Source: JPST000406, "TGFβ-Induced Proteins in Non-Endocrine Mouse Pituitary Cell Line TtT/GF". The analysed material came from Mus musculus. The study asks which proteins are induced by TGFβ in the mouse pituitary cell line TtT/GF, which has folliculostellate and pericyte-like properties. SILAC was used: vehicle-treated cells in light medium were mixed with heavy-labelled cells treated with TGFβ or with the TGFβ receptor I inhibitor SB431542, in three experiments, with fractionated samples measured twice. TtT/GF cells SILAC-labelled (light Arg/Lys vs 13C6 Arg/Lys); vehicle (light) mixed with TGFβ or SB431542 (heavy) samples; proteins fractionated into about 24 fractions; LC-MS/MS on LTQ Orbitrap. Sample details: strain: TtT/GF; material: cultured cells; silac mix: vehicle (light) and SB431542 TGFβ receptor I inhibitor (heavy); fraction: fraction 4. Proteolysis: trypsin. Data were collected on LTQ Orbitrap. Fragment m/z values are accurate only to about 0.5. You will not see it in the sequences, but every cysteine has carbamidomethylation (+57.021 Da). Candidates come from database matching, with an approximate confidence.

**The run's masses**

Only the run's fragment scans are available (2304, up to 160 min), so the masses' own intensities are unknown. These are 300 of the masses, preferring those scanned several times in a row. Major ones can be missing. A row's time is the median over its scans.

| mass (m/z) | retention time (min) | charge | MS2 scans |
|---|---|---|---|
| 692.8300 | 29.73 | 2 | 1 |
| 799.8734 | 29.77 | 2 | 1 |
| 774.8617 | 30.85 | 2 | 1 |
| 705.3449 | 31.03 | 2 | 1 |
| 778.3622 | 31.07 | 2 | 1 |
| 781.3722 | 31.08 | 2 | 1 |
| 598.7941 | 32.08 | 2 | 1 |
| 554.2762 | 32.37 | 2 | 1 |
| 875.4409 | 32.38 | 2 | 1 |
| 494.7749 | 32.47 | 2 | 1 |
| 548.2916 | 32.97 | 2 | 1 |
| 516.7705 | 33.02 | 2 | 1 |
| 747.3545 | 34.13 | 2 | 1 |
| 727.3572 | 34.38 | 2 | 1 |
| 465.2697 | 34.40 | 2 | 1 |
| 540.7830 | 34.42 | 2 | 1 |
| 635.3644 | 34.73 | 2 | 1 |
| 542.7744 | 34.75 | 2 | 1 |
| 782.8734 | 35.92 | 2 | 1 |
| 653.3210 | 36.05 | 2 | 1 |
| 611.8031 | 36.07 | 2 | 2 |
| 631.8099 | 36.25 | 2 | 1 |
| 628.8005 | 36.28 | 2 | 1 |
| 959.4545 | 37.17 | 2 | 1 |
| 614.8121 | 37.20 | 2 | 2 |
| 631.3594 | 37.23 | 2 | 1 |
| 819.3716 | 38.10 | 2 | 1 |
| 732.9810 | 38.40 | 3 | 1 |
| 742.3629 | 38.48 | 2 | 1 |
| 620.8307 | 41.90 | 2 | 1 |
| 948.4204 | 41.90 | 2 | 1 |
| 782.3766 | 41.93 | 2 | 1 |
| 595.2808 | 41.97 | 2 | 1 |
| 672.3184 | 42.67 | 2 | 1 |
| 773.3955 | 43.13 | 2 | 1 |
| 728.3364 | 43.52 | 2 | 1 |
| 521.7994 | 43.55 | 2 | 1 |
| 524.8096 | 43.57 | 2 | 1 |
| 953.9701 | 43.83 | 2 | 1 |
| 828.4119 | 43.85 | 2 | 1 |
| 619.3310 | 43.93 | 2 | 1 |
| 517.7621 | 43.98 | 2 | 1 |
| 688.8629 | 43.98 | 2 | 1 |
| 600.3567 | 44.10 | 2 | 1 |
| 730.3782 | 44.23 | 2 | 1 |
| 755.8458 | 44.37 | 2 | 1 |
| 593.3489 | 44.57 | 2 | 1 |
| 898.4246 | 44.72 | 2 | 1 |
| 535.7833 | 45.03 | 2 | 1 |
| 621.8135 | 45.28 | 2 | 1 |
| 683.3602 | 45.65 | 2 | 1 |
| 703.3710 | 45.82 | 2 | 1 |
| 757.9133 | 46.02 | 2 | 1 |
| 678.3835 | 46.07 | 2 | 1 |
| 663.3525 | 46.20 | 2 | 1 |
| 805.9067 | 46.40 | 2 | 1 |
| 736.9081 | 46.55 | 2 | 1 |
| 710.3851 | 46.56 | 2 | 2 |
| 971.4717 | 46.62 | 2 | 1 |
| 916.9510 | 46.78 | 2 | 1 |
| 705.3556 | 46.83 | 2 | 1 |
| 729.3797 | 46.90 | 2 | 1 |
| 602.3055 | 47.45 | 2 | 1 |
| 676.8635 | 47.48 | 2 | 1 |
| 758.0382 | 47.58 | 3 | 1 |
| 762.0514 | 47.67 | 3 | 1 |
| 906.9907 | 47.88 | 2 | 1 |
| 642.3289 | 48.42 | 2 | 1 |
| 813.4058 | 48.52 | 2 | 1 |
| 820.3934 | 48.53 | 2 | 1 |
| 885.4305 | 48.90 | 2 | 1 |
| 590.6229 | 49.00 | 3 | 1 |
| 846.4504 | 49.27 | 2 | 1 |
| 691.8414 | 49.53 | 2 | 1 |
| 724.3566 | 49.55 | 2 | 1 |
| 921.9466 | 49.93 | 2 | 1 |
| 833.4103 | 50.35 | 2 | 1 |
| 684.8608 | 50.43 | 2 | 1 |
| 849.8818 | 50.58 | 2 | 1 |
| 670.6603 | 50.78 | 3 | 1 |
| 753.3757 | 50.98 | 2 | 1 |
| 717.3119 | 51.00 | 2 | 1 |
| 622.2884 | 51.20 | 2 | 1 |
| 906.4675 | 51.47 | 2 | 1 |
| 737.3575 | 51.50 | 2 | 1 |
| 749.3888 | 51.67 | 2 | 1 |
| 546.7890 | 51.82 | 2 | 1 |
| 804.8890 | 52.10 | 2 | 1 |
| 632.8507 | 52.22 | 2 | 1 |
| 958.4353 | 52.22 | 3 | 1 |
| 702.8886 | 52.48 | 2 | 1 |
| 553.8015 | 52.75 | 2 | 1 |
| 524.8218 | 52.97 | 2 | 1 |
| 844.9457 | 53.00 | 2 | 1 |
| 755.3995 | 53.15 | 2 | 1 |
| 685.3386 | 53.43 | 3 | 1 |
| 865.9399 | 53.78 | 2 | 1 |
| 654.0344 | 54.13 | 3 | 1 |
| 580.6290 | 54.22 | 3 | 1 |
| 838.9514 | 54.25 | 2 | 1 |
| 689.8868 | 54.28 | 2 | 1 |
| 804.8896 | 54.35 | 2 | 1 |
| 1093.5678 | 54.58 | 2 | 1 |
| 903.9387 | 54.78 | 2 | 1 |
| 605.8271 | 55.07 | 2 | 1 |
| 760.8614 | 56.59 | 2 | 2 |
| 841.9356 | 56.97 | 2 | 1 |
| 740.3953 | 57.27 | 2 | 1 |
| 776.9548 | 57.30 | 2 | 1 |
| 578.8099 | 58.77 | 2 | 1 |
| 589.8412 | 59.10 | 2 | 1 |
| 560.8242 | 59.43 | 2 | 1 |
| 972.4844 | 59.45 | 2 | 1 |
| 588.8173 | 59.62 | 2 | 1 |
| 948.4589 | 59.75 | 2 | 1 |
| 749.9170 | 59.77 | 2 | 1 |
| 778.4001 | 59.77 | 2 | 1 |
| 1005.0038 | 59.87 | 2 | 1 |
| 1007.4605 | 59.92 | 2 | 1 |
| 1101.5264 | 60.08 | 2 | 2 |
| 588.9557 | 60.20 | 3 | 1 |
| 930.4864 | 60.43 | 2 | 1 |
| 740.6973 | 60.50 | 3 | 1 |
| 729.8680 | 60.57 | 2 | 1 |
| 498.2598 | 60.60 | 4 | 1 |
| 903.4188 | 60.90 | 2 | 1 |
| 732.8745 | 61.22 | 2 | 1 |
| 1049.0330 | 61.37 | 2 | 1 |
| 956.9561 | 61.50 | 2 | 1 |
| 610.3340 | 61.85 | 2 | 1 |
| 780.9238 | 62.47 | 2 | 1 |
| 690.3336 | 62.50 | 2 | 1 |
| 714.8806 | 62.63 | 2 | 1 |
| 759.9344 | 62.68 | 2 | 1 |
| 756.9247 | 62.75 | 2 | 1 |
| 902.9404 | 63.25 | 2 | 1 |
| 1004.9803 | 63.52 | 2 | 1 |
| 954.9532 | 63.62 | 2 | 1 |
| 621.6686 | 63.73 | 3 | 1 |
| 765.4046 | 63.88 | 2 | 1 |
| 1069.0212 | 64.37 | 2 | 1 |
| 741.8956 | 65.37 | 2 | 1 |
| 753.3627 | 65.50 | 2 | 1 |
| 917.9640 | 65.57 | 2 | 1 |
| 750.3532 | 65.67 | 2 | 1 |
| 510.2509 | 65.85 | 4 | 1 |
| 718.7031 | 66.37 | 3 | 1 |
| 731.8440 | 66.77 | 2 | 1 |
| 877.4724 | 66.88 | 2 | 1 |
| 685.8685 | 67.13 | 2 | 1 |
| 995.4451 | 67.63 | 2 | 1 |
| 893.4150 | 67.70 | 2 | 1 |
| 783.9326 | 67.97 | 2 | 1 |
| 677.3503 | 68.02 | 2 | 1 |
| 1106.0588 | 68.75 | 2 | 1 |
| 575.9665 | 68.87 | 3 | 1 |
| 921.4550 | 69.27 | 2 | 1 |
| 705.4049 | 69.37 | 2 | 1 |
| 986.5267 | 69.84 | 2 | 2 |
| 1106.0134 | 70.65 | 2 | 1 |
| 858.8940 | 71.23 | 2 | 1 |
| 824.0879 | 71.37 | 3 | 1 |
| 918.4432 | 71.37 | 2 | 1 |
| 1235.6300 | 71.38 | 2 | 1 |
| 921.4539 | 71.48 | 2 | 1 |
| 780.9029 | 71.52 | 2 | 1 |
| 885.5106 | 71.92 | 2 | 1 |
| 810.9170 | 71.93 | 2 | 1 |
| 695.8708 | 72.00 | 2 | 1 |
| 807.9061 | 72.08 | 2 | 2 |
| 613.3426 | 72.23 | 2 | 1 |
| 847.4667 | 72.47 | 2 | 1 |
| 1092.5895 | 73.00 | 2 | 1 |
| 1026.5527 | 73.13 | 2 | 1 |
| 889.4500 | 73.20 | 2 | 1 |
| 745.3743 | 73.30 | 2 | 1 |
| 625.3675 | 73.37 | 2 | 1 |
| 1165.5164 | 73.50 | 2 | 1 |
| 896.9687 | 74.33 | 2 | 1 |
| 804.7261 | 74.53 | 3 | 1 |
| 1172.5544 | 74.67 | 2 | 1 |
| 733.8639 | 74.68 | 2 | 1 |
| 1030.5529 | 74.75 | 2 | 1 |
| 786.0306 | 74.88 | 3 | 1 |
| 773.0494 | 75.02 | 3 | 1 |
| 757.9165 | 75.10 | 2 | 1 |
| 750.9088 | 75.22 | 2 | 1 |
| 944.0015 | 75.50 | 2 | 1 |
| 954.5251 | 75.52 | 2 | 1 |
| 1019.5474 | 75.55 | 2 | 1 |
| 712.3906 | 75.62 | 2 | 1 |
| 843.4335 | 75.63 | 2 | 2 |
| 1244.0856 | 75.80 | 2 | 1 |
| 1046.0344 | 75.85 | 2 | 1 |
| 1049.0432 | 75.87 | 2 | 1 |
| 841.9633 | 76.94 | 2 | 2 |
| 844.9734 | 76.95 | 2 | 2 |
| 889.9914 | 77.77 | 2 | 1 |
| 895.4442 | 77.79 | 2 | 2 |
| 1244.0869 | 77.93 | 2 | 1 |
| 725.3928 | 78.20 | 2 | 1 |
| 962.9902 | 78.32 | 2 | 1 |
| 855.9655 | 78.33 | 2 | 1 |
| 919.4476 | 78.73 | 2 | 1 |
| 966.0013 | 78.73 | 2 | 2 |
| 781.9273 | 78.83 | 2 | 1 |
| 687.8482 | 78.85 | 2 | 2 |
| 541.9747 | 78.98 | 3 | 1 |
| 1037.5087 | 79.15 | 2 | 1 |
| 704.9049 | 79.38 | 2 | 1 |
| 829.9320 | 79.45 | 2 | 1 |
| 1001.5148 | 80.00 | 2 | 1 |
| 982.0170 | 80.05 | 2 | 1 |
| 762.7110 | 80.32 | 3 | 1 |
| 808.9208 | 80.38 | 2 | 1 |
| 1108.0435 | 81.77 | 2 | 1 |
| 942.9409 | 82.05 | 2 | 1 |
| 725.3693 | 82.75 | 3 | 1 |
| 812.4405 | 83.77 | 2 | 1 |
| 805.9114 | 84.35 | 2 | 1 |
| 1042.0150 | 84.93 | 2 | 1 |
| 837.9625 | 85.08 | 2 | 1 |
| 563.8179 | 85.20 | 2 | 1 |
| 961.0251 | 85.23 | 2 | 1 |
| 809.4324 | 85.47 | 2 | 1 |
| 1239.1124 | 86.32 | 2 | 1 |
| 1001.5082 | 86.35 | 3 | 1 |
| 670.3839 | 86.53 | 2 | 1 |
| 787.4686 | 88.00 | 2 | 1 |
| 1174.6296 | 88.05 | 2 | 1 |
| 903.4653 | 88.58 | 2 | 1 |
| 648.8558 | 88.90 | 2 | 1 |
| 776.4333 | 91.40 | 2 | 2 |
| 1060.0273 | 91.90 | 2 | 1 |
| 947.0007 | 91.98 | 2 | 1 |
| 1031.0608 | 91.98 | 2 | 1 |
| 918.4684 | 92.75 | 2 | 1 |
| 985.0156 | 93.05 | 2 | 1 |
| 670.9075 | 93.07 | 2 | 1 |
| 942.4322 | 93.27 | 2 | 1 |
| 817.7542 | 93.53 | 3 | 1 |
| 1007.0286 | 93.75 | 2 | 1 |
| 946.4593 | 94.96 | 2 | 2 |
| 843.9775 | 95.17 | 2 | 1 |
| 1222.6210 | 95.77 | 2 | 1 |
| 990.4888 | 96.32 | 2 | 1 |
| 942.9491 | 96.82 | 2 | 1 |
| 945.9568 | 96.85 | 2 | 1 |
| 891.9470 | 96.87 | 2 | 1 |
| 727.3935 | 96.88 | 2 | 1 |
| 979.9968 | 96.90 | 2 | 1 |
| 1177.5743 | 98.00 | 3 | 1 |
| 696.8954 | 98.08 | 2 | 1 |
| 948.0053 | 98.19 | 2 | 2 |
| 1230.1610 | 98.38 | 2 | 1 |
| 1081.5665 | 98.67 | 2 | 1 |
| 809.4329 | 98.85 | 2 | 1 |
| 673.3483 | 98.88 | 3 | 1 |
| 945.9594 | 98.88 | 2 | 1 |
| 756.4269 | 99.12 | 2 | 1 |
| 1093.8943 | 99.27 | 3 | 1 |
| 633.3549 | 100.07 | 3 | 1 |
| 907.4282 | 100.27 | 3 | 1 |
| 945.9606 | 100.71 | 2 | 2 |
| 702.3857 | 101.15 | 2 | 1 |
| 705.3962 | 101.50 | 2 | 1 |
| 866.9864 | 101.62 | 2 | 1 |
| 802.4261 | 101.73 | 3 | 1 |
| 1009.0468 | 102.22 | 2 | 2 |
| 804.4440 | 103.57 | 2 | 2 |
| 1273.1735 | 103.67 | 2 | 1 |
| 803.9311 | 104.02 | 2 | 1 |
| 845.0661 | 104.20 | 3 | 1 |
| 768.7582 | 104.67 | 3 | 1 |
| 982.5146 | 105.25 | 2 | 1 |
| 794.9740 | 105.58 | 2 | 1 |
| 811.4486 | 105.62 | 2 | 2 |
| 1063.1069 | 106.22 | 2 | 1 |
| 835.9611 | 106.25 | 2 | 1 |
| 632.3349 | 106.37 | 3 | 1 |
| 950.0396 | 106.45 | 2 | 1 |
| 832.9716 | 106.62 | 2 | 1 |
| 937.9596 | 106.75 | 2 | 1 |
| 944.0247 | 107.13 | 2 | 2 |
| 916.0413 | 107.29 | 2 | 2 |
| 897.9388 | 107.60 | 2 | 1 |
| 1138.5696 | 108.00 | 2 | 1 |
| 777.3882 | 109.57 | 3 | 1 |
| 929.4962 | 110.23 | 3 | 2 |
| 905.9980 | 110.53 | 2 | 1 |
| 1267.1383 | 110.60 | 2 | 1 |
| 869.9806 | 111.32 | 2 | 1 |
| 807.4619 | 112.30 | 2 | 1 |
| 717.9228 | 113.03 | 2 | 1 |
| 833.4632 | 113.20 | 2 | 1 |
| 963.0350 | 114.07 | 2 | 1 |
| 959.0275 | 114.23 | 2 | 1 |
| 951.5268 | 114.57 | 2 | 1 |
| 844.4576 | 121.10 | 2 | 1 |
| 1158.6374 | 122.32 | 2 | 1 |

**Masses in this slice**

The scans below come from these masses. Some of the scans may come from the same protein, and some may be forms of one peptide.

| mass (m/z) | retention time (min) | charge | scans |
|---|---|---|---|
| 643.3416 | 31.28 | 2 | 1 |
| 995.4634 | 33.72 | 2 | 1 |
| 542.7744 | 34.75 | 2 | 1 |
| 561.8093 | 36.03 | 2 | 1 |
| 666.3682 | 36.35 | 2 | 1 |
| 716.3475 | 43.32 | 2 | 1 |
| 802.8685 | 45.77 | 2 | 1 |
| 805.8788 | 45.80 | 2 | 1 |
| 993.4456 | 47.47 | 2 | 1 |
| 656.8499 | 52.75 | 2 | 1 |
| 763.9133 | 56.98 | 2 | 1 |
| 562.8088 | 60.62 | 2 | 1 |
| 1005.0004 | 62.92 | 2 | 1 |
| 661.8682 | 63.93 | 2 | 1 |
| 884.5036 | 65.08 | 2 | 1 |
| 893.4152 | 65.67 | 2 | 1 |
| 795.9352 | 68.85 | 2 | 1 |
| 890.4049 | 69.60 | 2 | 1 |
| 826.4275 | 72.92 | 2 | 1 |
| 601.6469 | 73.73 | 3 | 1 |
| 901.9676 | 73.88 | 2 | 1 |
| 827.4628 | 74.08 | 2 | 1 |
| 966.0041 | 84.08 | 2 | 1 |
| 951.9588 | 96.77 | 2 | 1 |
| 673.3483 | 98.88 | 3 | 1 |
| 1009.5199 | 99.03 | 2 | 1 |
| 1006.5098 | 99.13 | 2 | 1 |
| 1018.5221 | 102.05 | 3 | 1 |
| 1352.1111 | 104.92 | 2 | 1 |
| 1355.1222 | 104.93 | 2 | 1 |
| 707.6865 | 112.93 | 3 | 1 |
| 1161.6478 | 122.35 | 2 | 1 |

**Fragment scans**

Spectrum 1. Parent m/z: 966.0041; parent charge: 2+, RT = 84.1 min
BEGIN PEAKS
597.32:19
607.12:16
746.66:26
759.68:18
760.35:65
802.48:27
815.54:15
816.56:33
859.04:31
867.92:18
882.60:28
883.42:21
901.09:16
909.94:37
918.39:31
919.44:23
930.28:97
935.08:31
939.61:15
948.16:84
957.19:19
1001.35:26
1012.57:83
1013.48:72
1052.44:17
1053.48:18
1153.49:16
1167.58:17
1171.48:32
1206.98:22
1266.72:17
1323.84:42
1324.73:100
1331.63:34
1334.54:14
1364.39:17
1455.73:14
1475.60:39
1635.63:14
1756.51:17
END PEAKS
Peak labels: 597.32 = y5; 760.35 = y6 +Y; 1331.63 = y12; 1475.60 = y14 +GS; 802.48 = y15^2 +Q; 859.04 = y16^2 +L; 1171.48 = b12; 1334.54 = b13 +Y; 1153.49 = b12-H2O; 930.28 = y8 or b9; 1001.35 = y9 or b10; 957.19 = precursor-H2O^2
Sequence: TLLQGSGCLAGIYLEDSK[Label:13C(6)] (confidence 0.90)

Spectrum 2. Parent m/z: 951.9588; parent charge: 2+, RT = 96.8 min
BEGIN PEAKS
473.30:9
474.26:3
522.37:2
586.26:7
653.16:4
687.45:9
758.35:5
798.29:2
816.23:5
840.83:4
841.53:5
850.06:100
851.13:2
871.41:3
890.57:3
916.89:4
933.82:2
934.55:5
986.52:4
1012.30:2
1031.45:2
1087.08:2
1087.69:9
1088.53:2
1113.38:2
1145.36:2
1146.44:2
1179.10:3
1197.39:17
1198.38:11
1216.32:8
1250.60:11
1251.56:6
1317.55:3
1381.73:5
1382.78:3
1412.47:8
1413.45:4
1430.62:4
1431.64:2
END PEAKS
Peak labels: 473.30 = y3 +YER[Label:13C(6)]; 586.26 = y4 +I; 687.45 = y5 +T; 758.35 = y6 +A; 871.41 = y7 +L; 986.52 = y8 +D; 1087.69 = y9 +T; 1250.60 = y10 +Y; 1381.73 = y11 +M; 850.06 = y14^2 +PGY; 522.37 = b5; 653.16 = b6 +M; 816.23 = b7 +Y; 1145.36 = b10 +TDL; 1216.32 = b11 +A; 1317.55 = b12 +T; 1430.62 = b13 +I; 798.29 = b7-H2O; 1412.47 = b13-H2O; 474.26 = y3 M+1; 1088.53 = y9 M+1; 1146.44 = b10 M+1; 1251.56 = y10 M+1; 1382.78 = y11 M+1; 1413.45 = b13-H2O M+1; 1431.64 = b13 M+1
Sequence: GFPGYMYTDLATIYER[Label:13C(6)] (confidence 0.99)

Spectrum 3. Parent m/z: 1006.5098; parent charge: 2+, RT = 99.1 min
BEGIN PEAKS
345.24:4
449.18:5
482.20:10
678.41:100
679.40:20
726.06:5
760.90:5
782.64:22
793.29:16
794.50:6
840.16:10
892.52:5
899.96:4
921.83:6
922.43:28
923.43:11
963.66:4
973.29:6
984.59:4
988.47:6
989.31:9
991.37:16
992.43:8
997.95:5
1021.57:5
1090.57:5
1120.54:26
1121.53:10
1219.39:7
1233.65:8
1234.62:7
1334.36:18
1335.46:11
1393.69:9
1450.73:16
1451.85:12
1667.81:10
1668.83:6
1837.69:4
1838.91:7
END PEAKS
Peak labels: 345.24 = y3 +GIR; 482.20 = y4 +H; 678.41 = y6 +PV; 793.29 = y7 +D; 922.43 = y8 +E; 1021.57 = y9 +V; 1120.54 = y10 +V; 1233.65 = y11 +L; 1393.69 = y12 +C; 1450.73 = y13 +G; 726.06 = y13^2; 782.64 = y14^2 +I; 840.16 = y15^2 +D; 449.18 = b3 +WFD; 892.52 = b7; 991.37 = b8 +V; 1090.57 = b9 +V; 1219.39 = b10 +E; 1334.36 = b11 +D; 1667.81 = b14 +PVH; 1837.69 = b16 +GI; 973.29 = b8-H2O; 679.40 = y6 M+1; 923.43 = y8 M+1; 992.43 = b8 M+1; 1121.53 = y10 M+1; 1234.62 = y11 M+1; 1335.46 = b11 M+1; 1451.85 = y13 M+1; 1668.83 = b14 M+1
Sequence: WFDIGCLVVEDPVHGIR (confidence 0.99)

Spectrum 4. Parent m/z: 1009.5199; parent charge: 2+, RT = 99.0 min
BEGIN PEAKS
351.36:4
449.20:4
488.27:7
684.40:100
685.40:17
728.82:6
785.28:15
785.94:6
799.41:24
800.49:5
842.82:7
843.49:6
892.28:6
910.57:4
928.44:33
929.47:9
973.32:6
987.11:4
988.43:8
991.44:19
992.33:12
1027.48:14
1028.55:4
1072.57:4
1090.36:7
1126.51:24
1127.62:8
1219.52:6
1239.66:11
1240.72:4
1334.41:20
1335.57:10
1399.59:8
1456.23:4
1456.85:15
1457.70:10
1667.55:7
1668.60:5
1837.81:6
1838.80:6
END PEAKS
Relative to scan 3, the neutral mass is about 6.02 Da heavier. Shared peaks include that scan's b3, b7, b8, b9, b10, b11 and b16. Shifted by that mass: that scan's y3 to 351.36, y4 to 488.27, y6 to 684.40, y7 to 799.41, y8 to 928.44.
Peak labels: 351.36 = y3 +GIR[Label:13C(6)]; 488.27 = y4 +H; 684.40 = y6 +PV; 799.41 = y7 +D; 928.44 = y8 +E; 1027.48 = y9 +V; 1126.51 = y10 +V; 1239.66 = y11 +L; 1399.59 = y12 +C; 1456.85 = y13 +G; 728.82 = y13^2; 785.28 = y14^2 +I; 842.82 = y15^2 +D; 449.20 = b3 +WFD; 892.28 = b7; 991.44 = b8 +V; 1090.36 = b9 +V; 1219.52 = b10 +E; 1334.41 = b11 +D; 1837.81 = b16; 973.32 = b8-H2O; 1072.57 = b9-H2O; 685.40 = y6 M+1; 800.49 = y7 M+1; 929.47 = y8 M+1; 992.33 = b8 M+1; 1028.55 = y9 M+1; 1127.62 = y10 M+1; 1240.72 = y11 M+1; 1335.57 = b11 M+1; 1457.70 = y13 M+1; 1838.80 = b16 M+1
Sequence: WFDIGCLVVEDPVHGIR[Label:13C(6)] (confidence 0.99)

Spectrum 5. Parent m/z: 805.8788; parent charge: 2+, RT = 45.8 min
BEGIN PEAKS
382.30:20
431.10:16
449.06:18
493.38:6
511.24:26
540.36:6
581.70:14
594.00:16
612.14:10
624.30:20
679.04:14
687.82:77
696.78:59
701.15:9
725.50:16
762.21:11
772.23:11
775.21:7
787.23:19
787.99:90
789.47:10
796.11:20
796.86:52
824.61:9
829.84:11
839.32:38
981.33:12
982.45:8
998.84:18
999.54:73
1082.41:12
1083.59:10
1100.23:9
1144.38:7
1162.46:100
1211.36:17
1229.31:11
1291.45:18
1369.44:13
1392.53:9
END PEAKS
Peak labels: 382.30 = y4; 511.24 = y5 +E; 624.30 = y6 +I; 725.50 = y7 +T; 839.32 = y8 +N; 999.54 = y9 +C; 1162.46 = y10 +Y; 581.70 = y10^2; 1291.45 = y11 +E; 1392.53 = y12 +T; 696.78 = y12^2; 449.06 = b4; 612.14 = b5 +Y; 772.23 = b6 +C; 1100.23 = b9 +NTI; 1229.31 = b10 +E; 493.38 = y5-H2O; 981.33 = y9-H2O; 1144.38 = y10-H2O; 687.82 = y12-H2O^2; 431.10 = b4-H2O; 594.00 = b5-H2O; 1082.41 = b9-H2O; 1211.36 = b10-H2O; 1369.44 = b12-H2O; 796.86 = precursor-H2O^2; 982.45 = y9-H2O M+1; 1083.59 = b9-H2O M+1
Sequence: FATEYCNTIEGTAK[Label:13C(6)] (confidence 0.99)

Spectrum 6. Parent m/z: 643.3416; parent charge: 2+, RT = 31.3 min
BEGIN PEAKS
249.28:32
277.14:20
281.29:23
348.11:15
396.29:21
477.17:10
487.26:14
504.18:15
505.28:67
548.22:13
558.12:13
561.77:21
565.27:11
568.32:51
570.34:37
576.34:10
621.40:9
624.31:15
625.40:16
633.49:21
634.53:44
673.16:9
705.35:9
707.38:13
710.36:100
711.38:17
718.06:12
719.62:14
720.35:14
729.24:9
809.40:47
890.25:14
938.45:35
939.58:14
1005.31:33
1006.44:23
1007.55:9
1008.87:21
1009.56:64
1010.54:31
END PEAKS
Peak labels: -
Sequence: no reliable match

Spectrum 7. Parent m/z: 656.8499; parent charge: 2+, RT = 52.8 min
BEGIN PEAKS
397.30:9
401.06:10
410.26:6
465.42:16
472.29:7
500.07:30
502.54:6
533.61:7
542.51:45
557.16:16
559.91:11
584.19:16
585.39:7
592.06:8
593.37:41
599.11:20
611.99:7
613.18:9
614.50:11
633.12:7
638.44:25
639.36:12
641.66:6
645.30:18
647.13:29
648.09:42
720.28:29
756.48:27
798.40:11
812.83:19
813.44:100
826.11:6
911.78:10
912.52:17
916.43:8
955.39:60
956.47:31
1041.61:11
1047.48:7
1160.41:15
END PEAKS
Peak labels: 397.30 = y3 +MIK[Label:13C(6)]; 593.37 = y5 +PV; 756.48 = y6 +Y; 813.44 = y7 +G; 912.52 = y8 +V; 1041.61 = y9 +E; 401.06 = b4; 500.07 = b5 +V; 557.16 = b6 +G; 720.28 = b7 +Y; 916.43 = b9 +PV; 1047.48 = b10 +M; 1160.41 = b11 +I; 472.29 = a5; 648.09 = precursor-H2O^2
Sequence: AAEEVGYPVMIK[Label:13C(6)] (confidence 0.99)

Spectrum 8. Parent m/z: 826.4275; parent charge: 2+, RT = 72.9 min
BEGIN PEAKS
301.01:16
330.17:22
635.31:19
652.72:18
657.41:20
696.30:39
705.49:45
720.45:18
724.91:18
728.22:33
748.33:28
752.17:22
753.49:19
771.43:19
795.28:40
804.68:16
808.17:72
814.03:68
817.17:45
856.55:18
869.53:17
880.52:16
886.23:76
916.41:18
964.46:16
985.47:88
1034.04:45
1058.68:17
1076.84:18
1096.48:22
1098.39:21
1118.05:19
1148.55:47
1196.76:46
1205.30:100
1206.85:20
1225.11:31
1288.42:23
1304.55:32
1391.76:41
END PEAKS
Peak labels: 657.41 = y5; 771.43 = y6 +N; 886.23 = y7 +D; 985.47 = y8 +V; 1148.55 = y9 +Y; 1205.30 = y10 +G; 1304.55 = y11 +V; 652.72 = y11^2; 1391.76 = y12 +S; 696.30 = y12^2; 1096.48 = b10; 330.17 = b3-H2O; 748.33 = b7-H2O; 817.17 = precursor-H2O^2
Sequence: FISVGYVDNTEFVR[Label:13C(6)] (confidence 0.99)

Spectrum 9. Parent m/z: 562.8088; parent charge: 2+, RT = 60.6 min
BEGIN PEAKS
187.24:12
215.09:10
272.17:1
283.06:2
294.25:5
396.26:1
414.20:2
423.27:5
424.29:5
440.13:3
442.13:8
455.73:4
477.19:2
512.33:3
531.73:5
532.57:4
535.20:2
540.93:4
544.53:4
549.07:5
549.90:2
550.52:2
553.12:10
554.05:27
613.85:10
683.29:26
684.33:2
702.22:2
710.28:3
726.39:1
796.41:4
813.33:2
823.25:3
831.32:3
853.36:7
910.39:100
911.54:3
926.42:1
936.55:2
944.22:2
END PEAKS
Peak labels: 294.25 = y2 +LR[Label:13C(6)]; 423.27 = y3 +E; 683.29 = y5 +EM; 796.41 = y6 +L; 853.36 = y7 +G; 910.39 = y8 +G; 455.73 = y8^2; 512.33 = y9^2 +L; 215.09 = b2 +TL; 442.13 = b5 +GGL; 831.32 = b8 +EME; 424.29 = b5-H2O; 813.33 = b8-H2O; 926.42 = b9-H2O; 187.24 = a2; 414.20 = a5; 911.54 = y8 M+1
Sequence: TLGGLEMELR[Label:13C(6)] (confidence 0.99)

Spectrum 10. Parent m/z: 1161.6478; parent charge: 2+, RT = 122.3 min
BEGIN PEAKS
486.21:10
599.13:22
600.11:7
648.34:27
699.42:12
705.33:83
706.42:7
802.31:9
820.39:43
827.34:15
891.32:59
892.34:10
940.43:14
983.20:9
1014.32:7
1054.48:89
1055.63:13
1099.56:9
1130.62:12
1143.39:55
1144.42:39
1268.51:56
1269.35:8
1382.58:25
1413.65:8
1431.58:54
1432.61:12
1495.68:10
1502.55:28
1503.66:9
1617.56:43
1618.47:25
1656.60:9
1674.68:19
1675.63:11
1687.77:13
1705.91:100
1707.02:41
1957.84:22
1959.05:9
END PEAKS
Peak labels: 705.33 = y7; 820.39 = y8 +D; 891.32 = y9 +A; 1054.48 = y10 +Y; 1382.58 = y13 +SQI; 1495.68 = y14 +L; 1705.91 = y16 +PI; 827.34 = b8; 940.43 = b9 +L; 1268.51 = b12 +SQI; 1431.58 = b13 +Y; 1502.55 = b14 +A; 1617.56 = b15 +D; 1674.68 = b16 +G; 1957.84 = b19 +PGE; 802.31 = y8-H2O; 1687.77 = y16-H2O; 486.21 = b5-H2O; 599.13 = b6-H2O; 1413.65 = b13-H2O; 1656.60 = b16-H2O; 648.34 = y6 or y12^2; 600.11 = b6-H2O M+1; 706.42 = y7 M+1; 892.34 = y9 M+1; 1055.63 = y10 M+1; 1269.35 = b12 M+1; 1432.61 = b13 M+1; 1503.66 = b14 M+1; 1618.47 = b15 M+1; 1675.63 = b16 M+1; 1707.02 = y16 M+1
Sequence: TAAFLLPILSQIYADGPGEALR[Label:13C(6)] (confidence 0.90)

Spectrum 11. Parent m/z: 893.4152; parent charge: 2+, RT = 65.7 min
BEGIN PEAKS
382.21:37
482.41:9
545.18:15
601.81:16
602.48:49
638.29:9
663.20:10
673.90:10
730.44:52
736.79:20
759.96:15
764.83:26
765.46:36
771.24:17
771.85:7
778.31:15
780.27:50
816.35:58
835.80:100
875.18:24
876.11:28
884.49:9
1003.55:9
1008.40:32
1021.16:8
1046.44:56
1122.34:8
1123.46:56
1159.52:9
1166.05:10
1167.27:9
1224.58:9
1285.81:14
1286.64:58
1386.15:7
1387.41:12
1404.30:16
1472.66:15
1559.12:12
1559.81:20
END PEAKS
Peak labels: 382.21 = y3 +SNR[Label:13C(6)]; 545.18 = y4 +Y; 602.48 = y5 +G; 765.46 = y6 +Y; 1008.40 = y8 +NE; 1123.46 = y9 +D; 1286.64 = y10 +Y; 1472.66 = y11 +W; 736.79 = y11^2; 1559.81 = y12 +S; 780.27 = y12^2; 663.20 = b5; 778.31 = b6 +D; 482.41 = b4-H2O; 1003.55 = b8-H2O; 1224.58 = b10-NH3; 884.49 = precursor-H2O^2
Sequence: LISWYDNEYGYSNR[Label:13C(6)] (confidence 0.99)

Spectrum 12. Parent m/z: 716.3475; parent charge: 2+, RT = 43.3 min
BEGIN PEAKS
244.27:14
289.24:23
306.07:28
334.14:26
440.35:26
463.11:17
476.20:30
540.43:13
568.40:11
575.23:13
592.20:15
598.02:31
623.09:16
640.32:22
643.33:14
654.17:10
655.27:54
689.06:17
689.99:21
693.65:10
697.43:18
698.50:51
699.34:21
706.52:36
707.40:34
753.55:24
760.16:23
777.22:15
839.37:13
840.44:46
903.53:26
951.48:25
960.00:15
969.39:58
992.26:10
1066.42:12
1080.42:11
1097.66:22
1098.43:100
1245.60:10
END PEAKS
Peak labels: 440.35 = y4; 568.40 = y5 +Q; 655.27 = y6 +S; 840.44 = y8 +NA; 969.39 = y9 +E; 1098.43 = y10 +E; 1245.60 = y11 +F; 334.14 = b2 +WF; 463.11 = b3 +E; 592.20 = b4 +E; 777.22 = b6 +NA; 992.26 = b8 +SQ; 951.48 = y9-H2O; 1080.42 = y10-H2O; 689.06 = b5-NH3; 760.16 = b6-NH3; 306.07 = a2
Sequence: WFEENASQSTVK[Label:13C(6)] (confidence 0.99)

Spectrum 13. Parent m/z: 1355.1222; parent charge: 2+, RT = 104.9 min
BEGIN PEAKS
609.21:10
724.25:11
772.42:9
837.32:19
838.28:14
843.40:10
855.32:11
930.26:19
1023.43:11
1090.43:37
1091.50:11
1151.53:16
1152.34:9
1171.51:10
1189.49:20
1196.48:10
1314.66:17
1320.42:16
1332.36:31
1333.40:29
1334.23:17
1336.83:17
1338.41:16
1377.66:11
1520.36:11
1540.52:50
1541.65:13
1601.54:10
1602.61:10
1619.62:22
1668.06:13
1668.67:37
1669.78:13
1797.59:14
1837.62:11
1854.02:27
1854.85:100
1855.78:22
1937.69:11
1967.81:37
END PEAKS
Peak labels: 609.21 = y5; 772.42 = y6 +Y; 843.40 = y7 +A; 930.26 = y8 +S; 1090.43 = y9 +C; 1189.49 = y10 +V; 1320.42 = y11 +M; 1377.66 = y12 +G; 1540.52 = y13 +Y; 1668.67 = y15 +GA; 1797.59 = y16 +E; 1854.85 = y17 +G; 1967.81 = y18 +I; 855.32 = b7; 1332.36 = b12; 1520.36 = b14 +GM; 1619.62 = b15 +V; 1937.69 = b18 +CSA; 1171.51 = y10-H2O; 1837.62 = y17-NH3; 724.25 = b6-H2O; 837.32 = b7-H2O; 1023.43 = b9-H2O; 1151.53 = b11-H2O; 1314.66 = b12-H2O; 1601.54 = b15-H2O; 1091.50 = y9 M+1; 1333.40 = b12 M+1; 1541.65 = y13 M+1; 1669.78 = y15 M+1; 1855.78 = y17 M+1
Sequence: YTNLSYIGEGAYGMVCSAYDNLNK[Label:13C(6)] (confidence 0.99)

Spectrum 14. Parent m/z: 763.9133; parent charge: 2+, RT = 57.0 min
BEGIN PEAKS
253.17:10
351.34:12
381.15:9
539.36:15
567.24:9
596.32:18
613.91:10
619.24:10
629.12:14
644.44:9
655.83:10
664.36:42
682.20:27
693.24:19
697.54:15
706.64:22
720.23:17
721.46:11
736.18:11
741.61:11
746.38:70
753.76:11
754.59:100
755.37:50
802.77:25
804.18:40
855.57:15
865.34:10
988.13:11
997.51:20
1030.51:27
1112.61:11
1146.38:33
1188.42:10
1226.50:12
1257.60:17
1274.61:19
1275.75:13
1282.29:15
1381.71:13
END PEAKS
Peak labels: 596.32 = y6; 1030.51 = y10; 1257.60 = y12 +QV; 644.44 = b6; 865.34 = y9-H2O; 1112.61 = y11-NH3; 253.17 = b3-NH3; 381.15 = b4-NH3
Sequence: AVVQVFEGTSGIDAK[Label:13C(6)] (confidence 0.99)

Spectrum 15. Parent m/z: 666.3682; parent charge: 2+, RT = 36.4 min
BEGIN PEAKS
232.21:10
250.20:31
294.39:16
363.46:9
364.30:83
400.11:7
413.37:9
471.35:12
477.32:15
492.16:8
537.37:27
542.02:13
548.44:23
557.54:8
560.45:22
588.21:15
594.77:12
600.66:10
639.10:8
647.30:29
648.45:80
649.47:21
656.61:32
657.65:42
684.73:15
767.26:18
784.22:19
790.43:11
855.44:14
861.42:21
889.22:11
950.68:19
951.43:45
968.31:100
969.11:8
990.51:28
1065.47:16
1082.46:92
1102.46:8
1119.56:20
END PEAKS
Peak labels: 250.20 = y2 +PK[Label:13C(6)]; 364.30 = y3 +N; 477.32 = y4 +I; 548.44 = y5 +A; 790.43 = y7 +NQ; 861.42 = y8 +A; 990.51 = y9 +E; 1119.56 = y10 +E; 560.45 = y10^2; 471.35 = b4; 784.22 = b7 +ANQ; 855.44 = b8 +A; 968.31 = b9 +I; 1082.46 = b10 +N; 232.21 = y2-H2O; 1102.46 = y10-NH3; 767.26 = b7-NH3; 951.43 = b9-NH3; 1065.47 = b10-NH3; 657.65 = precursor-H2O^2
Sequence: VLEEANQAINPK[Label:13C(6)] (confidence 0.99)

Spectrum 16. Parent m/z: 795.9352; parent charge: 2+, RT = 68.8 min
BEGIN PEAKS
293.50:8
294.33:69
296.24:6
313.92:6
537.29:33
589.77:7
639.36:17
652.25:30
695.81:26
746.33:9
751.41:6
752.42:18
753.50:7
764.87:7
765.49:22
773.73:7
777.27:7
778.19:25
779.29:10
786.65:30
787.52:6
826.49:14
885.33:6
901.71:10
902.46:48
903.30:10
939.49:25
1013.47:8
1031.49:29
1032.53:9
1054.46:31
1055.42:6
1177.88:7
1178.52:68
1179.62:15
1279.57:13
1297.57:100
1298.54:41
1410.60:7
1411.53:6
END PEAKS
Peak labels: 294.33 = y2 +LR[Label:13C(6)]; 537.29 = y4 +QD; 652.25 = y5 +D; 765.49 = y6 +I; 902.46 = y7 +H; 1031.49 = y8 +E; 1178.52 = y9 +F; 589.77 = y9^2; 639.36 = y10^2 +V; 695.81 = y11^2 +L; 746.33 = y12^2 +T; 826.49 = b7; 939.49 = b8 +I; 1054.46 = b9 +D; 1297.57 = b11 +QD; 1410.60 = b12 +L; 885.33 = y7-NH3; 1013.47 = y8-H2O; 296.24 = b3-H2O; 1279.57 = b11-H2O; 903.30 = y7 M+1; 1032.53 = y8 M+1; 1055.42 = b9 M+1; 1179.62 = y9 M+1; 1298.54 = b11 M+1; 1411.53 = b12 M+1
Sequence: VTLVFEHIDQDLR[Label:13C(6)] (confidence 0.99)

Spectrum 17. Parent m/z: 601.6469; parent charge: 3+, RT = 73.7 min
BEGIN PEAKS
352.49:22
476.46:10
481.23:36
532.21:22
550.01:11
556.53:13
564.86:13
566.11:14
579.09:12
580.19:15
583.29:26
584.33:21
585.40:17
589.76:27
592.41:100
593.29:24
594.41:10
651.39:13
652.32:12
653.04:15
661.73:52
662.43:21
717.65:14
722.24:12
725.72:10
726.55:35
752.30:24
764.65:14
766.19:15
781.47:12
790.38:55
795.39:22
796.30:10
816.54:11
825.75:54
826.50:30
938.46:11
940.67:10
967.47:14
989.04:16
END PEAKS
Peak labels: 481.23 = y4; 722.24 = y6 +QL; 938.46 = y8 +SE; 752.30 = b7; 661.73 = b12^2; 726.55 = b13^2 +E; 790.38 = b14^2 +Q; 825.75 = b15^2 +A; 653.04 = b12-H2O^2; 781.47 = b14-H2O^2
Sequence: HATALEELSEQLEQAK[Label:13C(6)] (confidence 0.99)

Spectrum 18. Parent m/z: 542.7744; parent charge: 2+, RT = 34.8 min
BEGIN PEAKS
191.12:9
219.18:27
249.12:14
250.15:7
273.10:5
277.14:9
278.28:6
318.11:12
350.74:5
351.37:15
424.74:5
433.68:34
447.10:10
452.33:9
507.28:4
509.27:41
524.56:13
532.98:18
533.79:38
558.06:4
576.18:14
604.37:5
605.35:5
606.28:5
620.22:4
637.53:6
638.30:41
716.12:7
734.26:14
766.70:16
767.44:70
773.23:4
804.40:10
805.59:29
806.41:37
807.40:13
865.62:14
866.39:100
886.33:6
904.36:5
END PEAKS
Peak labels: 351.37 = y3 +GLR[Label:13C(6)]; 452.33 = y4 +T; 509.27 = y5 +G; 638.30 = y6 +E; 767.44 = y7 +E; 866.39 = y8 +V; 433.68 = y8^2; 219.18 = b2 +SM; 318.11 = b3 +V; 447.10 = b4 +E; 576.18 = b5 +E; 734.26 = b7 +GT; 904.36 = b9 +GL; 277.14 = y2-NH3; 620.22 = y6-H2O; 424.74 = y8-H2O^2; 558.06 = b5-H2O; 716.12 = b7-H2O; 773.23 = b8-H2O; 886.33 = b9-H2O; 191.12 = a2; 533.79 = precursor-H2O^2
Sequence: SMVEEGTGLR[Label:13C(6)] (confidence 0.99)

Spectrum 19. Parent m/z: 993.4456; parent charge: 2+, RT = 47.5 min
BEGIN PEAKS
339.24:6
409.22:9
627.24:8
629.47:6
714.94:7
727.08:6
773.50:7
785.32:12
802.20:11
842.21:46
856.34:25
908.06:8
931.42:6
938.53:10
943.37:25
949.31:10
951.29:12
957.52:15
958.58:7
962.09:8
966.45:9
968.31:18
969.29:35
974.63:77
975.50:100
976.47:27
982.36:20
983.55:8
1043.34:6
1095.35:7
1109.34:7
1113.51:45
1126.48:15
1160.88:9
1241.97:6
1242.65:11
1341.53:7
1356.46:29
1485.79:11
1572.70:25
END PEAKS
Peak labels: 339.24 = y2 +WK[Label:13C(6)]; 627.24 = y4 +CQ; 785.32 = y6 +GT; 842.21 = y7 +G; 943.37 = y8 +T; 1113.51 = y10 +IG; 1242.65 = y11 +E; 1356.46 = y12 +N; 1485.79 = y13 +E; 1572.70 = y14 +S; 1043.34 = b10; 982.36 = y9-H2O; 1095.35 = y10-H2O; 727.08 = b7-NH3; 856.34 = b8-NH3; 968.31 = b9-H2O; 969.29 = b9-NH3; 1126.48 = b11-H2O; 1341.53 = b14-H2O; 983.55 = y9-H2O M+1
Sequence: GPCVSENEIGTGGTCQWK[Label:13C(6)] (confidence 0.99)

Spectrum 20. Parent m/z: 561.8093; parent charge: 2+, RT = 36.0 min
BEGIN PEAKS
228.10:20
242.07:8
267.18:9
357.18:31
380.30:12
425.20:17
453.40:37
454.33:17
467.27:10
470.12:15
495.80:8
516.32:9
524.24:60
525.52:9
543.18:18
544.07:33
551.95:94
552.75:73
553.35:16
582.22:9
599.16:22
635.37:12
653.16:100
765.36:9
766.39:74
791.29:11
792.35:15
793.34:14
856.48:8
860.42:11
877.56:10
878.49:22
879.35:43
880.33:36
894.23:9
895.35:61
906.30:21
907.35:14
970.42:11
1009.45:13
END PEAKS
Peak labels: 267.18 = y2 +NK[Label:13C(6)]; 380.30 = y3 +L; 467.27 = y4 +S; 524.24 = y5 +G; 653.16 = y6 +E; 766.39 = y7 +I; 895.35 = y8 +E; 1009.45 = y9 +N; 228.10 = b2 +LN; 357.18 = b3 +E; 470.12 = b4 +I; 599.16 = b5 +E; 856.48 = b8 +GSL; 970.42 = b9 +N; 635.37 = y6-H2O; 582.22 = b5-NH3
Sequence: LNEIEGSLNK[Label:13C(6)] (confidence 0.99)

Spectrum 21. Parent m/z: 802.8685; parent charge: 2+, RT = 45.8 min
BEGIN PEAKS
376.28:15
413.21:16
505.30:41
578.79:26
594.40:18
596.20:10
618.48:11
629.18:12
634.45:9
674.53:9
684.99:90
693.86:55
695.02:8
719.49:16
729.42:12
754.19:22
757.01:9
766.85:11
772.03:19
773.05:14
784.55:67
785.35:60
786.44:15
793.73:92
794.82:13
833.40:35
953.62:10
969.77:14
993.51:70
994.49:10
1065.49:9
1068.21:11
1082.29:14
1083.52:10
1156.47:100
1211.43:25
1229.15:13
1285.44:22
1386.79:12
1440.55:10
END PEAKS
Relative to scan 5, the neutral mass is about 6.02 Da lighter. Recurring here: that scan's b6. Moved by the same mass: scan 5's y4 to 376.28, y5 to 505.30, y6 to 618.48, y7 to 719.49, y8 to 833.40.
Peak labels: 376.28 = y4; 505.30 = y5 +E; 618.48 = y6 +I; 719.49 = y7 +T; 833.40 = y8 +N; 993.51 = y9 +C; 1156.47 = y10 +Y; 578.79 = y10^2; 1285.44 = y11 +E; 1386.79 = y12 +T; 693.86 = y12^2; 729.42 = y13^2 +A; 772.03 = b6; 634.45 = y11-H2O^2; 684.99 = y12-H2O^2; 594.40 = b5-H2O; 754.19 = b6-H2O; 1082.29 = b9-H2O; 1211.43 = b10-H2O; 1440.55 = b13-H2O or y13-NH3; 793.73 = precursor-H2O^2; 994.49 = y9 M+1
Sequence: FATEYCNTIEGTAK (confidence 0.99)

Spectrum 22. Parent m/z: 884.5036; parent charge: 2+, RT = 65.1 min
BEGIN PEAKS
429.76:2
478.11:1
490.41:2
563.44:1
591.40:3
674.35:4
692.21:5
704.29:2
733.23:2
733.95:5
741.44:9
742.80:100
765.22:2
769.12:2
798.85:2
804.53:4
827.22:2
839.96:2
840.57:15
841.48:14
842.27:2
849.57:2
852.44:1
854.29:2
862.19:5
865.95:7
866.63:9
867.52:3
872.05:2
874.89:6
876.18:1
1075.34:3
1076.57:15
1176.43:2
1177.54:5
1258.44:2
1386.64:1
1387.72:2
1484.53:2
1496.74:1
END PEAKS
Peak labels: 1076.57 = y9; 1177.54 = y10 +T; 742.80 = y13^2 +PPL; 591.40 = b6; 704.29 = y6-H2O; 733.95 = y13-H2O^2; 674.35 = b7-H2O
Sequence: LGLPPLTPEQQEALQK[Label:13C(6)] (confidence 0.90)

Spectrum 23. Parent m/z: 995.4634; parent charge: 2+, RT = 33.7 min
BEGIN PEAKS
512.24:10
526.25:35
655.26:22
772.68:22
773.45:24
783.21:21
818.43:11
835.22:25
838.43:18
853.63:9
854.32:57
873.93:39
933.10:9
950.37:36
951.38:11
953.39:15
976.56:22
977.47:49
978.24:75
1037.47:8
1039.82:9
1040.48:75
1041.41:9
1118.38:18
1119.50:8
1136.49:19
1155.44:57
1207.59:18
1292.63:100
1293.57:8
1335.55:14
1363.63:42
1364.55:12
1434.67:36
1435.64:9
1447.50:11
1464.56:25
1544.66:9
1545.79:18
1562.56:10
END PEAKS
Peak labels: 526.25 = y4; 655.26 = y5 +E; 783.21 = y6 +Q; 854.32 = y7 +A; 953.39 = y8 +V; 1040.48 = y9 +S; 1155.44 = y10 +D; 1292.63 = y11 +H; 1363.63 = y12 +A; 1434.67 = y13 +A; 1562.56 = y14 +Q; 838.43 = y15^2 +I; 873.93 = y16^2 +A; 835.22 = b8; 950.37 = b9 +D; 1037.47 = b10 +S; 1136.49 = b11 +V; 1207.59 = b12 +A; 1335.55 = b13 +Q; 1464.56 = b14 +E; 1544.66 = y14-H2O; 818.43 = b8-NH3; 1118.38 = b11-H2O; 1447.50 = b14-NH3; 951.38 = b9 M+1; 1041.41 = y9 M+1; 1293.57 = y11 M+1; 1364.55 = y12 M+1; 1435.64 = y13 M+1
Sequence: NEAIQAAHDSVAQEGQCR[Label:13C(6)] (confidence 0.99)

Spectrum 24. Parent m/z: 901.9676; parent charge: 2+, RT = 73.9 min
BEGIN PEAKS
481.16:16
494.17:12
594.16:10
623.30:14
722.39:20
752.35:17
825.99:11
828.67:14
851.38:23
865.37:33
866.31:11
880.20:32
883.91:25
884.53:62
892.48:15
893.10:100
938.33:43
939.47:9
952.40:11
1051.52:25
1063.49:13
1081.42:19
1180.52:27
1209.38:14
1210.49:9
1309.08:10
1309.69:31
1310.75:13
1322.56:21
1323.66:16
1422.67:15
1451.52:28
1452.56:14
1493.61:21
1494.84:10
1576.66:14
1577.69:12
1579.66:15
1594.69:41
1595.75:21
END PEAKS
Same neutral mass as scan 17, at another charge and at about the same time. The peaks in common include scan 17's b7, b15^2, y4, y6 and y8.
Peak labels: 481.16 = y4; 594.16 = y5 +L; 722.39 = y6 +Q; 851.38 = y7 +E; 938.33 = y8 +S; 1051.52 = y9 +L; 1180.52 = y10 +E; 1309.69 = y11 +E; 1422.67 = y12 +L; 1493.61 = y13 +A; 1594.69 = y14 +T; 494.17 = b5; 623.30 = b6 +E; 752.35 = b7 +E; 865.37 = b8 +L; 952.40 = b9 +S; 1081.42 = b10 +E; 1209.38 = b11 +Q; 1322.56 = b12 +L; 1451.52 = b13 +E; 1579.66 = b14 +Q; 825.99 = b15^2 +A; 1576.66 = y14-H2O; 1063.49 = b10-H2O; 893.10 = precursor-H2O^2; 866.31 = b8 M+1; 939.47 = y8 M+1; 1210.49 = b11 M+1; 1310.75 = y11 M+1; 1323.66 = b12 M+1; 1452.56 = b13 M+1; 1595.75 = y14 M+1
Sequence: HATALEELSEQLEQAK[Label:13C(6)] (confidence 0.98)

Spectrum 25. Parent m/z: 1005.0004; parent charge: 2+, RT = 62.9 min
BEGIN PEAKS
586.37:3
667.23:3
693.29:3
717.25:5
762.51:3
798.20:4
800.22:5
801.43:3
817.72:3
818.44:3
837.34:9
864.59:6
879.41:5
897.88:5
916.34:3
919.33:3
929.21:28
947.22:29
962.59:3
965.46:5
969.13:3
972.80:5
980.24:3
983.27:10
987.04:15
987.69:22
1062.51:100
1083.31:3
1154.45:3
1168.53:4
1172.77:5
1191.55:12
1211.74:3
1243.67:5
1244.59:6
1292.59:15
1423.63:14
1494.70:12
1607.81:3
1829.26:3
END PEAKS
Peak labels: 693.29 = y6; 837.34 = y8 +GS; 965.46 = y10 +GA; 1062.51 = y11 +P; 1191.55 = y12 +E; 1292.59 = y13 +T; 1423.63 = y14 +M; 1494.70 = y15 +A; 1607.81 = y16 +I; 586.37 = b6; 717.25 = b7 +M; 818.44 = b8 +T; 947.22 = b9 +E; 762.51 = y7-H2O; 800.22 = b8-H2O; 1083.31 = b11-H2O; 1154.45 = b12-H2O; 919.33 = a9
Sequence: CIGAIAMTEPGAGSDLQGVR[Label:13C(6)] (confidence 0.99)

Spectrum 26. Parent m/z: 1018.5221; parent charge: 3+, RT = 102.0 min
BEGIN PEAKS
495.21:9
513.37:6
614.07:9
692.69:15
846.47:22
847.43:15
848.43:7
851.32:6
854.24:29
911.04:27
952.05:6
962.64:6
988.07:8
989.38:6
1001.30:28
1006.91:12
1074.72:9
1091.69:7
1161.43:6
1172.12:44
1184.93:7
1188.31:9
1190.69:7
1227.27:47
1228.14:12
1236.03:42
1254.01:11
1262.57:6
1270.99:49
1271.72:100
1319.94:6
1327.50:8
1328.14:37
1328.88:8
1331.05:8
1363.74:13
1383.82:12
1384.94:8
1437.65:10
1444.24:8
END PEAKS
Peak labels: 846.47 = y7; 1074.72 = y9 +LD; 1383.82 = y12 +PPD; 692.69 = y12^2; 854.24 = y15^2 +GEH; 1091.69 = y19^2; 1236.03 = y21^2 +QC; 1270.99 = y22^2 +A; 1328.14 = y23^2 +L; 513.37 = b6; 1161.43 = b22^2; 1331.05 = b25^2 +PEN; 1437.65 = b27^2 +LV; 495.21 = b6-H2O; 1384.94 = y12 M+1
Sequence: LGGTALAQCFSQLGEHPPDLDLPENLVR[Label:13C(6)] (confidence 0.90)

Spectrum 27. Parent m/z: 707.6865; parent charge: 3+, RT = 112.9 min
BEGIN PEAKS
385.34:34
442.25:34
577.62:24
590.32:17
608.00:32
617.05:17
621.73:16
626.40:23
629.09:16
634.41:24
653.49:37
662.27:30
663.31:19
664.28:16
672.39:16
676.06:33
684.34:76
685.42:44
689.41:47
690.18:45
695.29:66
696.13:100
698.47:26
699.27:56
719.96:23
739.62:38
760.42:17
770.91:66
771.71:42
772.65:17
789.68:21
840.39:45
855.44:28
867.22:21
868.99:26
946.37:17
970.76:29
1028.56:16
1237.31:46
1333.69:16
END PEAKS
Peak labels: 385.34 = y3 +GFR[Label:13C(6)]; 442.25 = y4 +G; 684.34 = y7 +GNA; 739.62 = y14^2; 789.68 = y15^2 +T; 946.37 = y18^2 +LSI; 676.06 = b13^2; 840.39 = b17^2; 868.99 = b18^2 +G; 970.76 = b20^2 +GF; 626.40 = b7-H2O; 685.42 = y7 M+1
Sequence: AGTLSITEFADMLSGNAGGFR[Label:13C(6)] (confidence 0.90)

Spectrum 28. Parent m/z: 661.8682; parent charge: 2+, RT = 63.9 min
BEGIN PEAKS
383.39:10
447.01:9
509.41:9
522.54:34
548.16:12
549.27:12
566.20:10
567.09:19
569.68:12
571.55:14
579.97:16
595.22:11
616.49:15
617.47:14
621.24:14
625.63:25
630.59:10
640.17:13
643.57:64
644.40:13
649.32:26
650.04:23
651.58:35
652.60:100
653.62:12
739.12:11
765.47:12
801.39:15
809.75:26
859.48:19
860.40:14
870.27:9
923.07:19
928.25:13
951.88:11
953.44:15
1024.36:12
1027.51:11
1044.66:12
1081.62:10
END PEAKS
Peak labels: 383.39 = y3 +ETK[Label:13C(6)]; 953.44 = y8; 566.20 = b6-H2O; 652.60 = precursor-H2O^2
Sequence: NLAATLQDIETK[Label:13C(6)] (confidence 0.65); or another sequence or form (confidence 0.35)

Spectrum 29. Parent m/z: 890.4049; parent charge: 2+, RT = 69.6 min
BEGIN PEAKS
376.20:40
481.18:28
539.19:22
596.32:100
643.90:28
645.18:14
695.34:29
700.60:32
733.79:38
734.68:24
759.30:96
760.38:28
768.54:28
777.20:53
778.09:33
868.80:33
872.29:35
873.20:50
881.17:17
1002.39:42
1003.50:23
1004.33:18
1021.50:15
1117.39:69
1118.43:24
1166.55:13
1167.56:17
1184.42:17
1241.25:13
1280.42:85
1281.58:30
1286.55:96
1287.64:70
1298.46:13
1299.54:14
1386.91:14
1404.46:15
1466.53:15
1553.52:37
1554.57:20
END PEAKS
Against scan 11, the neutral mass is about 6.02 Da lighter. Shifted by that mass: scan 11's y3 to 376.20, y4 to 539.19, y5 to 596.32, y6 to 759.30, y8 to 1002.39.
Peak labels: 376.20 = y3 +SNR; 539.19 = y4 +Y; 596.32 = y5 +G; 759.30 = y6 +Y; 1002.39 = y8 +NE; 1117.39 = y9 +D; 1280.42 = y10 +Y; 1466.53 = y11 +W; 733.79 = y11^2; 1553.52 = y12 +S; 777.20 = y12^2; 1021.50 = b8; 1184.42 = b9 +Y; 1241.25 = b10 +G; 1404.46 = b11 +Y; 768.54 = y12-H2O^2; 645.18 = b5-H2O; 1166.55 = b9-H2O; 1167.56 = b9-NH3; 881.17 = precursor-H2O^2; 1118.43 = y9 M+1; 1281.58 = y10 M+1; 1554.57 = y12 M+1
Sequence: LISWYDNEYGYSNR (confidence 0.99)

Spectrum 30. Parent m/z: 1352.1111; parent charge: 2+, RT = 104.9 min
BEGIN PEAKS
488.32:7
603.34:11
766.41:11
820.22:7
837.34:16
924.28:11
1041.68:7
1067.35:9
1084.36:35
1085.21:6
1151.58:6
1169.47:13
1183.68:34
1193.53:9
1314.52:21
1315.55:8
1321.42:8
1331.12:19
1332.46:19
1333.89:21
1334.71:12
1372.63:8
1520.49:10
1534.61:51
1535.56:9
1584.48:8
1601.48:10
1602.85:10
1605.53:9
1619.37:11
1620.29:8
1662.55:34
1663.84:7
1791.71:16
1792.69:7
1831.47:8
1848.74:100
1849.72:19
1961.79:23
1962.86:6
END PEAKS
Against scan 13, this peptide measures about 6.02 Da lighter. The peaks in common include that scan's b12 and b14. Moved by the same mass: that scan's y5 to 603.34, y6 to 766.41, y8 to 924.28, y9 to 1084.36, y10 to 1183.68.
Peak labels: 488.32 = y4; 603.34 = y5 +D; 766.41 = y6 +Y; 924.28 = y8 +SA; 1084.36 = y9 +C; 1183.68 = y10 +V; 1314.52 = y11 +M; 1534.61 = y13 +YG; 1605.53 = y14 +A; 1662.55 = y15 +G; 1791.71 = y16 +E; 1848.74 = y17 +G; 1961.79 = y18 +I; 1041.68 = b9; 1169.47 = b11 +GA; 1332.46 = b12 +Y; 1520.49 = b14 +GM; 820.22 = y7-NH3; 1067.35 = y9-NH3; 1151.58 = b11-H2O; 1372.63 = b13-NH3; 1601.48 = b15-H2O; 837.34 = y7 or b7-H2O; 1085.21 = y9 M+1; 1535.56 = y13 M+1; 1792.69 = y16 M+1; 1962.86 = y18 M+1
Sequence: YTNLSYIGEGAYGMVCSAYDNLNK (confidence 0.99)

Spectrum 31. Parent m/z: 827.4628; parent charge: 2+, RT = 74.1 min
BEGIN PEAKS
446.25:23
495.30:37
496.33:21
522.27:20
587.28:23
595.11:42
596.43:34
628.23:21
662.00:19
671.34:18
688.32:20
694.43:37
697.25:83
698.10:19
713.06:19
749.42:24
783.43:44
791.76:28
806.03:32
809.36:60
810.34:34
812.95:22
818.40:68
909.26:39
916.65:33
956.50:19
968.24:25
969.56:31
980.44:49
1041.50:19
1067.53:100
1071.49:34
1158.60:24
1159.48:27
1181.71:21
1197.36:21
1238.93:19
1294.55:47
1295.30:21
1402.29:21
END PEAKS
Peak labels: 595.11 = y5; 694.43 = y6 +V; 909.26 = y8 +NT; 980.44 = y9 +A; 1067.53 = y10 +S; 1294.55 = y13 +GGL; 697.25 = y14^2 +V; 587.28 = b6; 1158.60 = b12; 688.32 = y14-H2O^2; 1041.50 = b11-H2O; 446.25 = a5; 818.40 = precursor-H2O^2
Sequence: IFVGGLSANTVVEDVK[Label:13C(6)] (confidence 0.99)

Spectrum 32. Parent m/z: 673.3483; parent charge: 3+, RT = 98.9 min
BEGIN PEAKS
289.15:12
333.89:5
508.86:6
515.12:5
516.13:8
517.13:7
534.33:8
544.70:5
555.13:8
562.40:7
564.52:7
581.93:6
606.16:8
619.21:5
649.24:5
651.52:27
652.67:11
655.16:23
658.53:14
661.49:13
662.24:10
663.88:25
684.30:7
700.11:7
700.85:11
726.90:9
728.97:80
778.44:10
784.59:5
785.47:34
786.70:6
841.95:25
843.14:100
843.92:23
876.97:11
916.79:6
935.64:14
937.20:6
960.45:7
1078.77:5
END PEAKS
Same neutral mass as scan 4, at another charge and at about the same time. Recurring here: that scan's y6, y13^2, y14^2 and y15^2.
Peak labels: 684.30 = y6; 700.85 = y12^2; 728.97 = y13^2 +G; 785.47 = y14^2 +I; 843.14 = y15^2 +D; 916.79 = y16^2 +F; 619.21 = b5; 534.33 = a4
Sequence: WFDIGCLVVEDPVHGIR[Label:13C(6)] (confidence 0.85); or another sequence or form (confidence 0.15)

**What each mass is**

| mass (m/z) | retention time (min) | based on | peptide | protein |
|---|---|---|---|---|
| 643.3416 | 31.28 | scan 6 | unassigned | - |
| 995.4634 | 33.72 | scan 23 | NEAIQAAHDSVAQEGQCR[Label:13C(6)] | Uchl1 |
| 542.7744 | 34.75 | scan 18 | SMVEEGTGLR[Label:13C(6)] | Plec |
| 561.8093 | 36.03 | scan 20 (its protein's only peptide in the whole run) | LNEIEGSLNK[Label:13C(6)] | Lamc1 (rests on one peptide) |
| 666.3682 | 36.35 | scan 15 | VLEEANQAINPK[Label:13C(6)] | Ddx17 |
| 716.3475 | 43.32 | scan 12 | WFEENASQSTVK[Label:13C(6)] | Ilf2 |
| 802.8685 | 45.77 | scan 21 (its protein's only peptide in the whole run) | FATEYCNTIEGTAK | Dnm1l (rests on one peptide) |
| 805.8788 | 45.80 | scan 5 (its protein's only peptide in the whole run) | FATEYCNTIEGTAK[Label:13C(6)] | Dnm1l (rests on one peptide) |
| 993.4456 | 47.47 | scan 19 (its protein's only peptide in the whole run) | GPCVSENEIGTGGTCQWK[Label:13C(6)] | Sec23a (rests on one peptide) |
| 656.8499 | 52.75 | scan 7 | AAEEVGYPVMIK[Label:13C(6)] | Acaca |
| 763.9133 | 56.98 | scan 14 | AVVQVFEGTSGIDAK[Label:13C(6)] | Atp6v1b2 |
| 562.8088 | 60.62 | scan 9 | TLGGLEMELR[Label:13C(6)] | Hyou1 |
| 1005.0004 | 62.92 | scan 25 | CIGAIAMTEPGAGSDLQGVR[Label:13C(6)] | Acadl |
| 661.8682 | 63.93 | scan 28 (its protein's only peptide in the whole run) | NLAATLQDIETK[Label:13C(6)] (uncertain) | Phldb1, if the peptide is right (rests on one peptide) |
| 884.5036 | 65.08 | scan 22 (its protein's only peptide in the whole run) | LGLPPLTPEQQEALQK[Label:13C(6)] | Puf60 (rests on one peptide) |
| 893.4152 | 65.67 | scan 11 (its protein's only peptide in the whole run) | LISWYDNEYGYSNR[Label:13C(6)] | Gapdh (rests on one peptide) |
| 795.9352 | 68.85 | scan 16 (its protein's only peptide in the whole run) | VTLVFEHIDQDLR[Label:13C(6)] | Cdk4 (rests on one peptide) |
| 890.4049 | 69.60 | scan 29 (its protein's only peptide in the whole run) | LISWYDNEYGYSNR | Gapdh (rests on one peptide) |
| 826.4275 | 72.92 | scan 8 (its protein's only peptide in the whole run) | FISVGYVDNTEFVR[Label:13C(6)] | H2-D1 (rests on one peptide) |
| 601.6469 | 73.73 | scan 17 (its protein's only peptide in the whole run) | HATALEELSEQLEQAK[Label:13C(6)] | Myh10 (rests on one peptide) |
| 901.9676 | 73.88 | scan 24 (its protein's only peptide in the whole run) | HATALEELSEQLEQAK[Label:13C(6)] | Myh10 (rests on one peptide) |
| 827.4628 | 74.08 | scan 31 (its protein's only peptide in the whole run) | IFVGGLSANTVVEDVK[Label:13C(6)] | Msi2 (rests on one peptide) |
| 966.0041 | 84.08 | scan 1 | TLLQGSGCLAGIYLEDSK[Label:13C(6)] | Plec |
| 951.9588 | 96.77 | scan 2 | GFPGYMYTDLATIYER[Label:13C(6)] | Atp6v1b2 (or a close relative) |
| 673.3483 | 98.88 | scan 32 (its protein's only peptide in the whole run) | WFDIGCLVVEDPVHGIR[Label:13C(6)] | Prrc1 (rests on one peptide) |
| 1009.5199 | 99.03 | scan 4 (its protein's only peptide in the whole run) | WFDIGCLVVEDPVHGIR[Label:13C(6)] | Prrc1 (rests on one peptide) |
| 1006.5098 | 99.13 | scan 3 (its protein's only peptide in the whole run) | WFDIGCLVVEDPVHGIR | Prrc1 (rests on one peptide) |
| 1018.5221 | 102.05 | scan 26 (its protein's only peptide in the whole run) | LGGTALAQCFSQLGEHPPDLDLPENLVR[Label:13C(6)] | Pfas (rests on one peptide) |
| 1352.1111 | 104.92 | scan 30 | YTNLSYIGEGAYGMVCSAYDNLNK | Mapk1 |
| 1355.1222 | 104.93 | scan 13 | YTNLSYIGEGAYGMVCSAYDNLNK[Label:13C(6)] | Mapk1 |
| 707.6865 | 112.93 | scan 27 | AGTLSITEFADMLSGNAGGFR[Label:13C(6)] | Plec |
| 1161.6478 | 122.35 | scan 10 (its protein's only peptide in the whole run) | TAAFLLPILSQIYADGPGEALR[Label:13C(6)] | Ddx3x (rests on one peptide) |

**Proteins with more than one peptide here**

- Scans 1, 18 and 27: 3 peptides of Plectin (Plec, Q9QXS1). These scans cover residues 3493-3510, 4368-4388 and 4597-4606 of its 4691 residues.
- Scans 2 and 14: 2 peptides of V-type proton ATPase subunit B, brain isoform (Atp6v1b2, P62814). These scans cover residues 94-108 and 322-337 of its 511 residues. 1 of the peptides could also come from a close relative.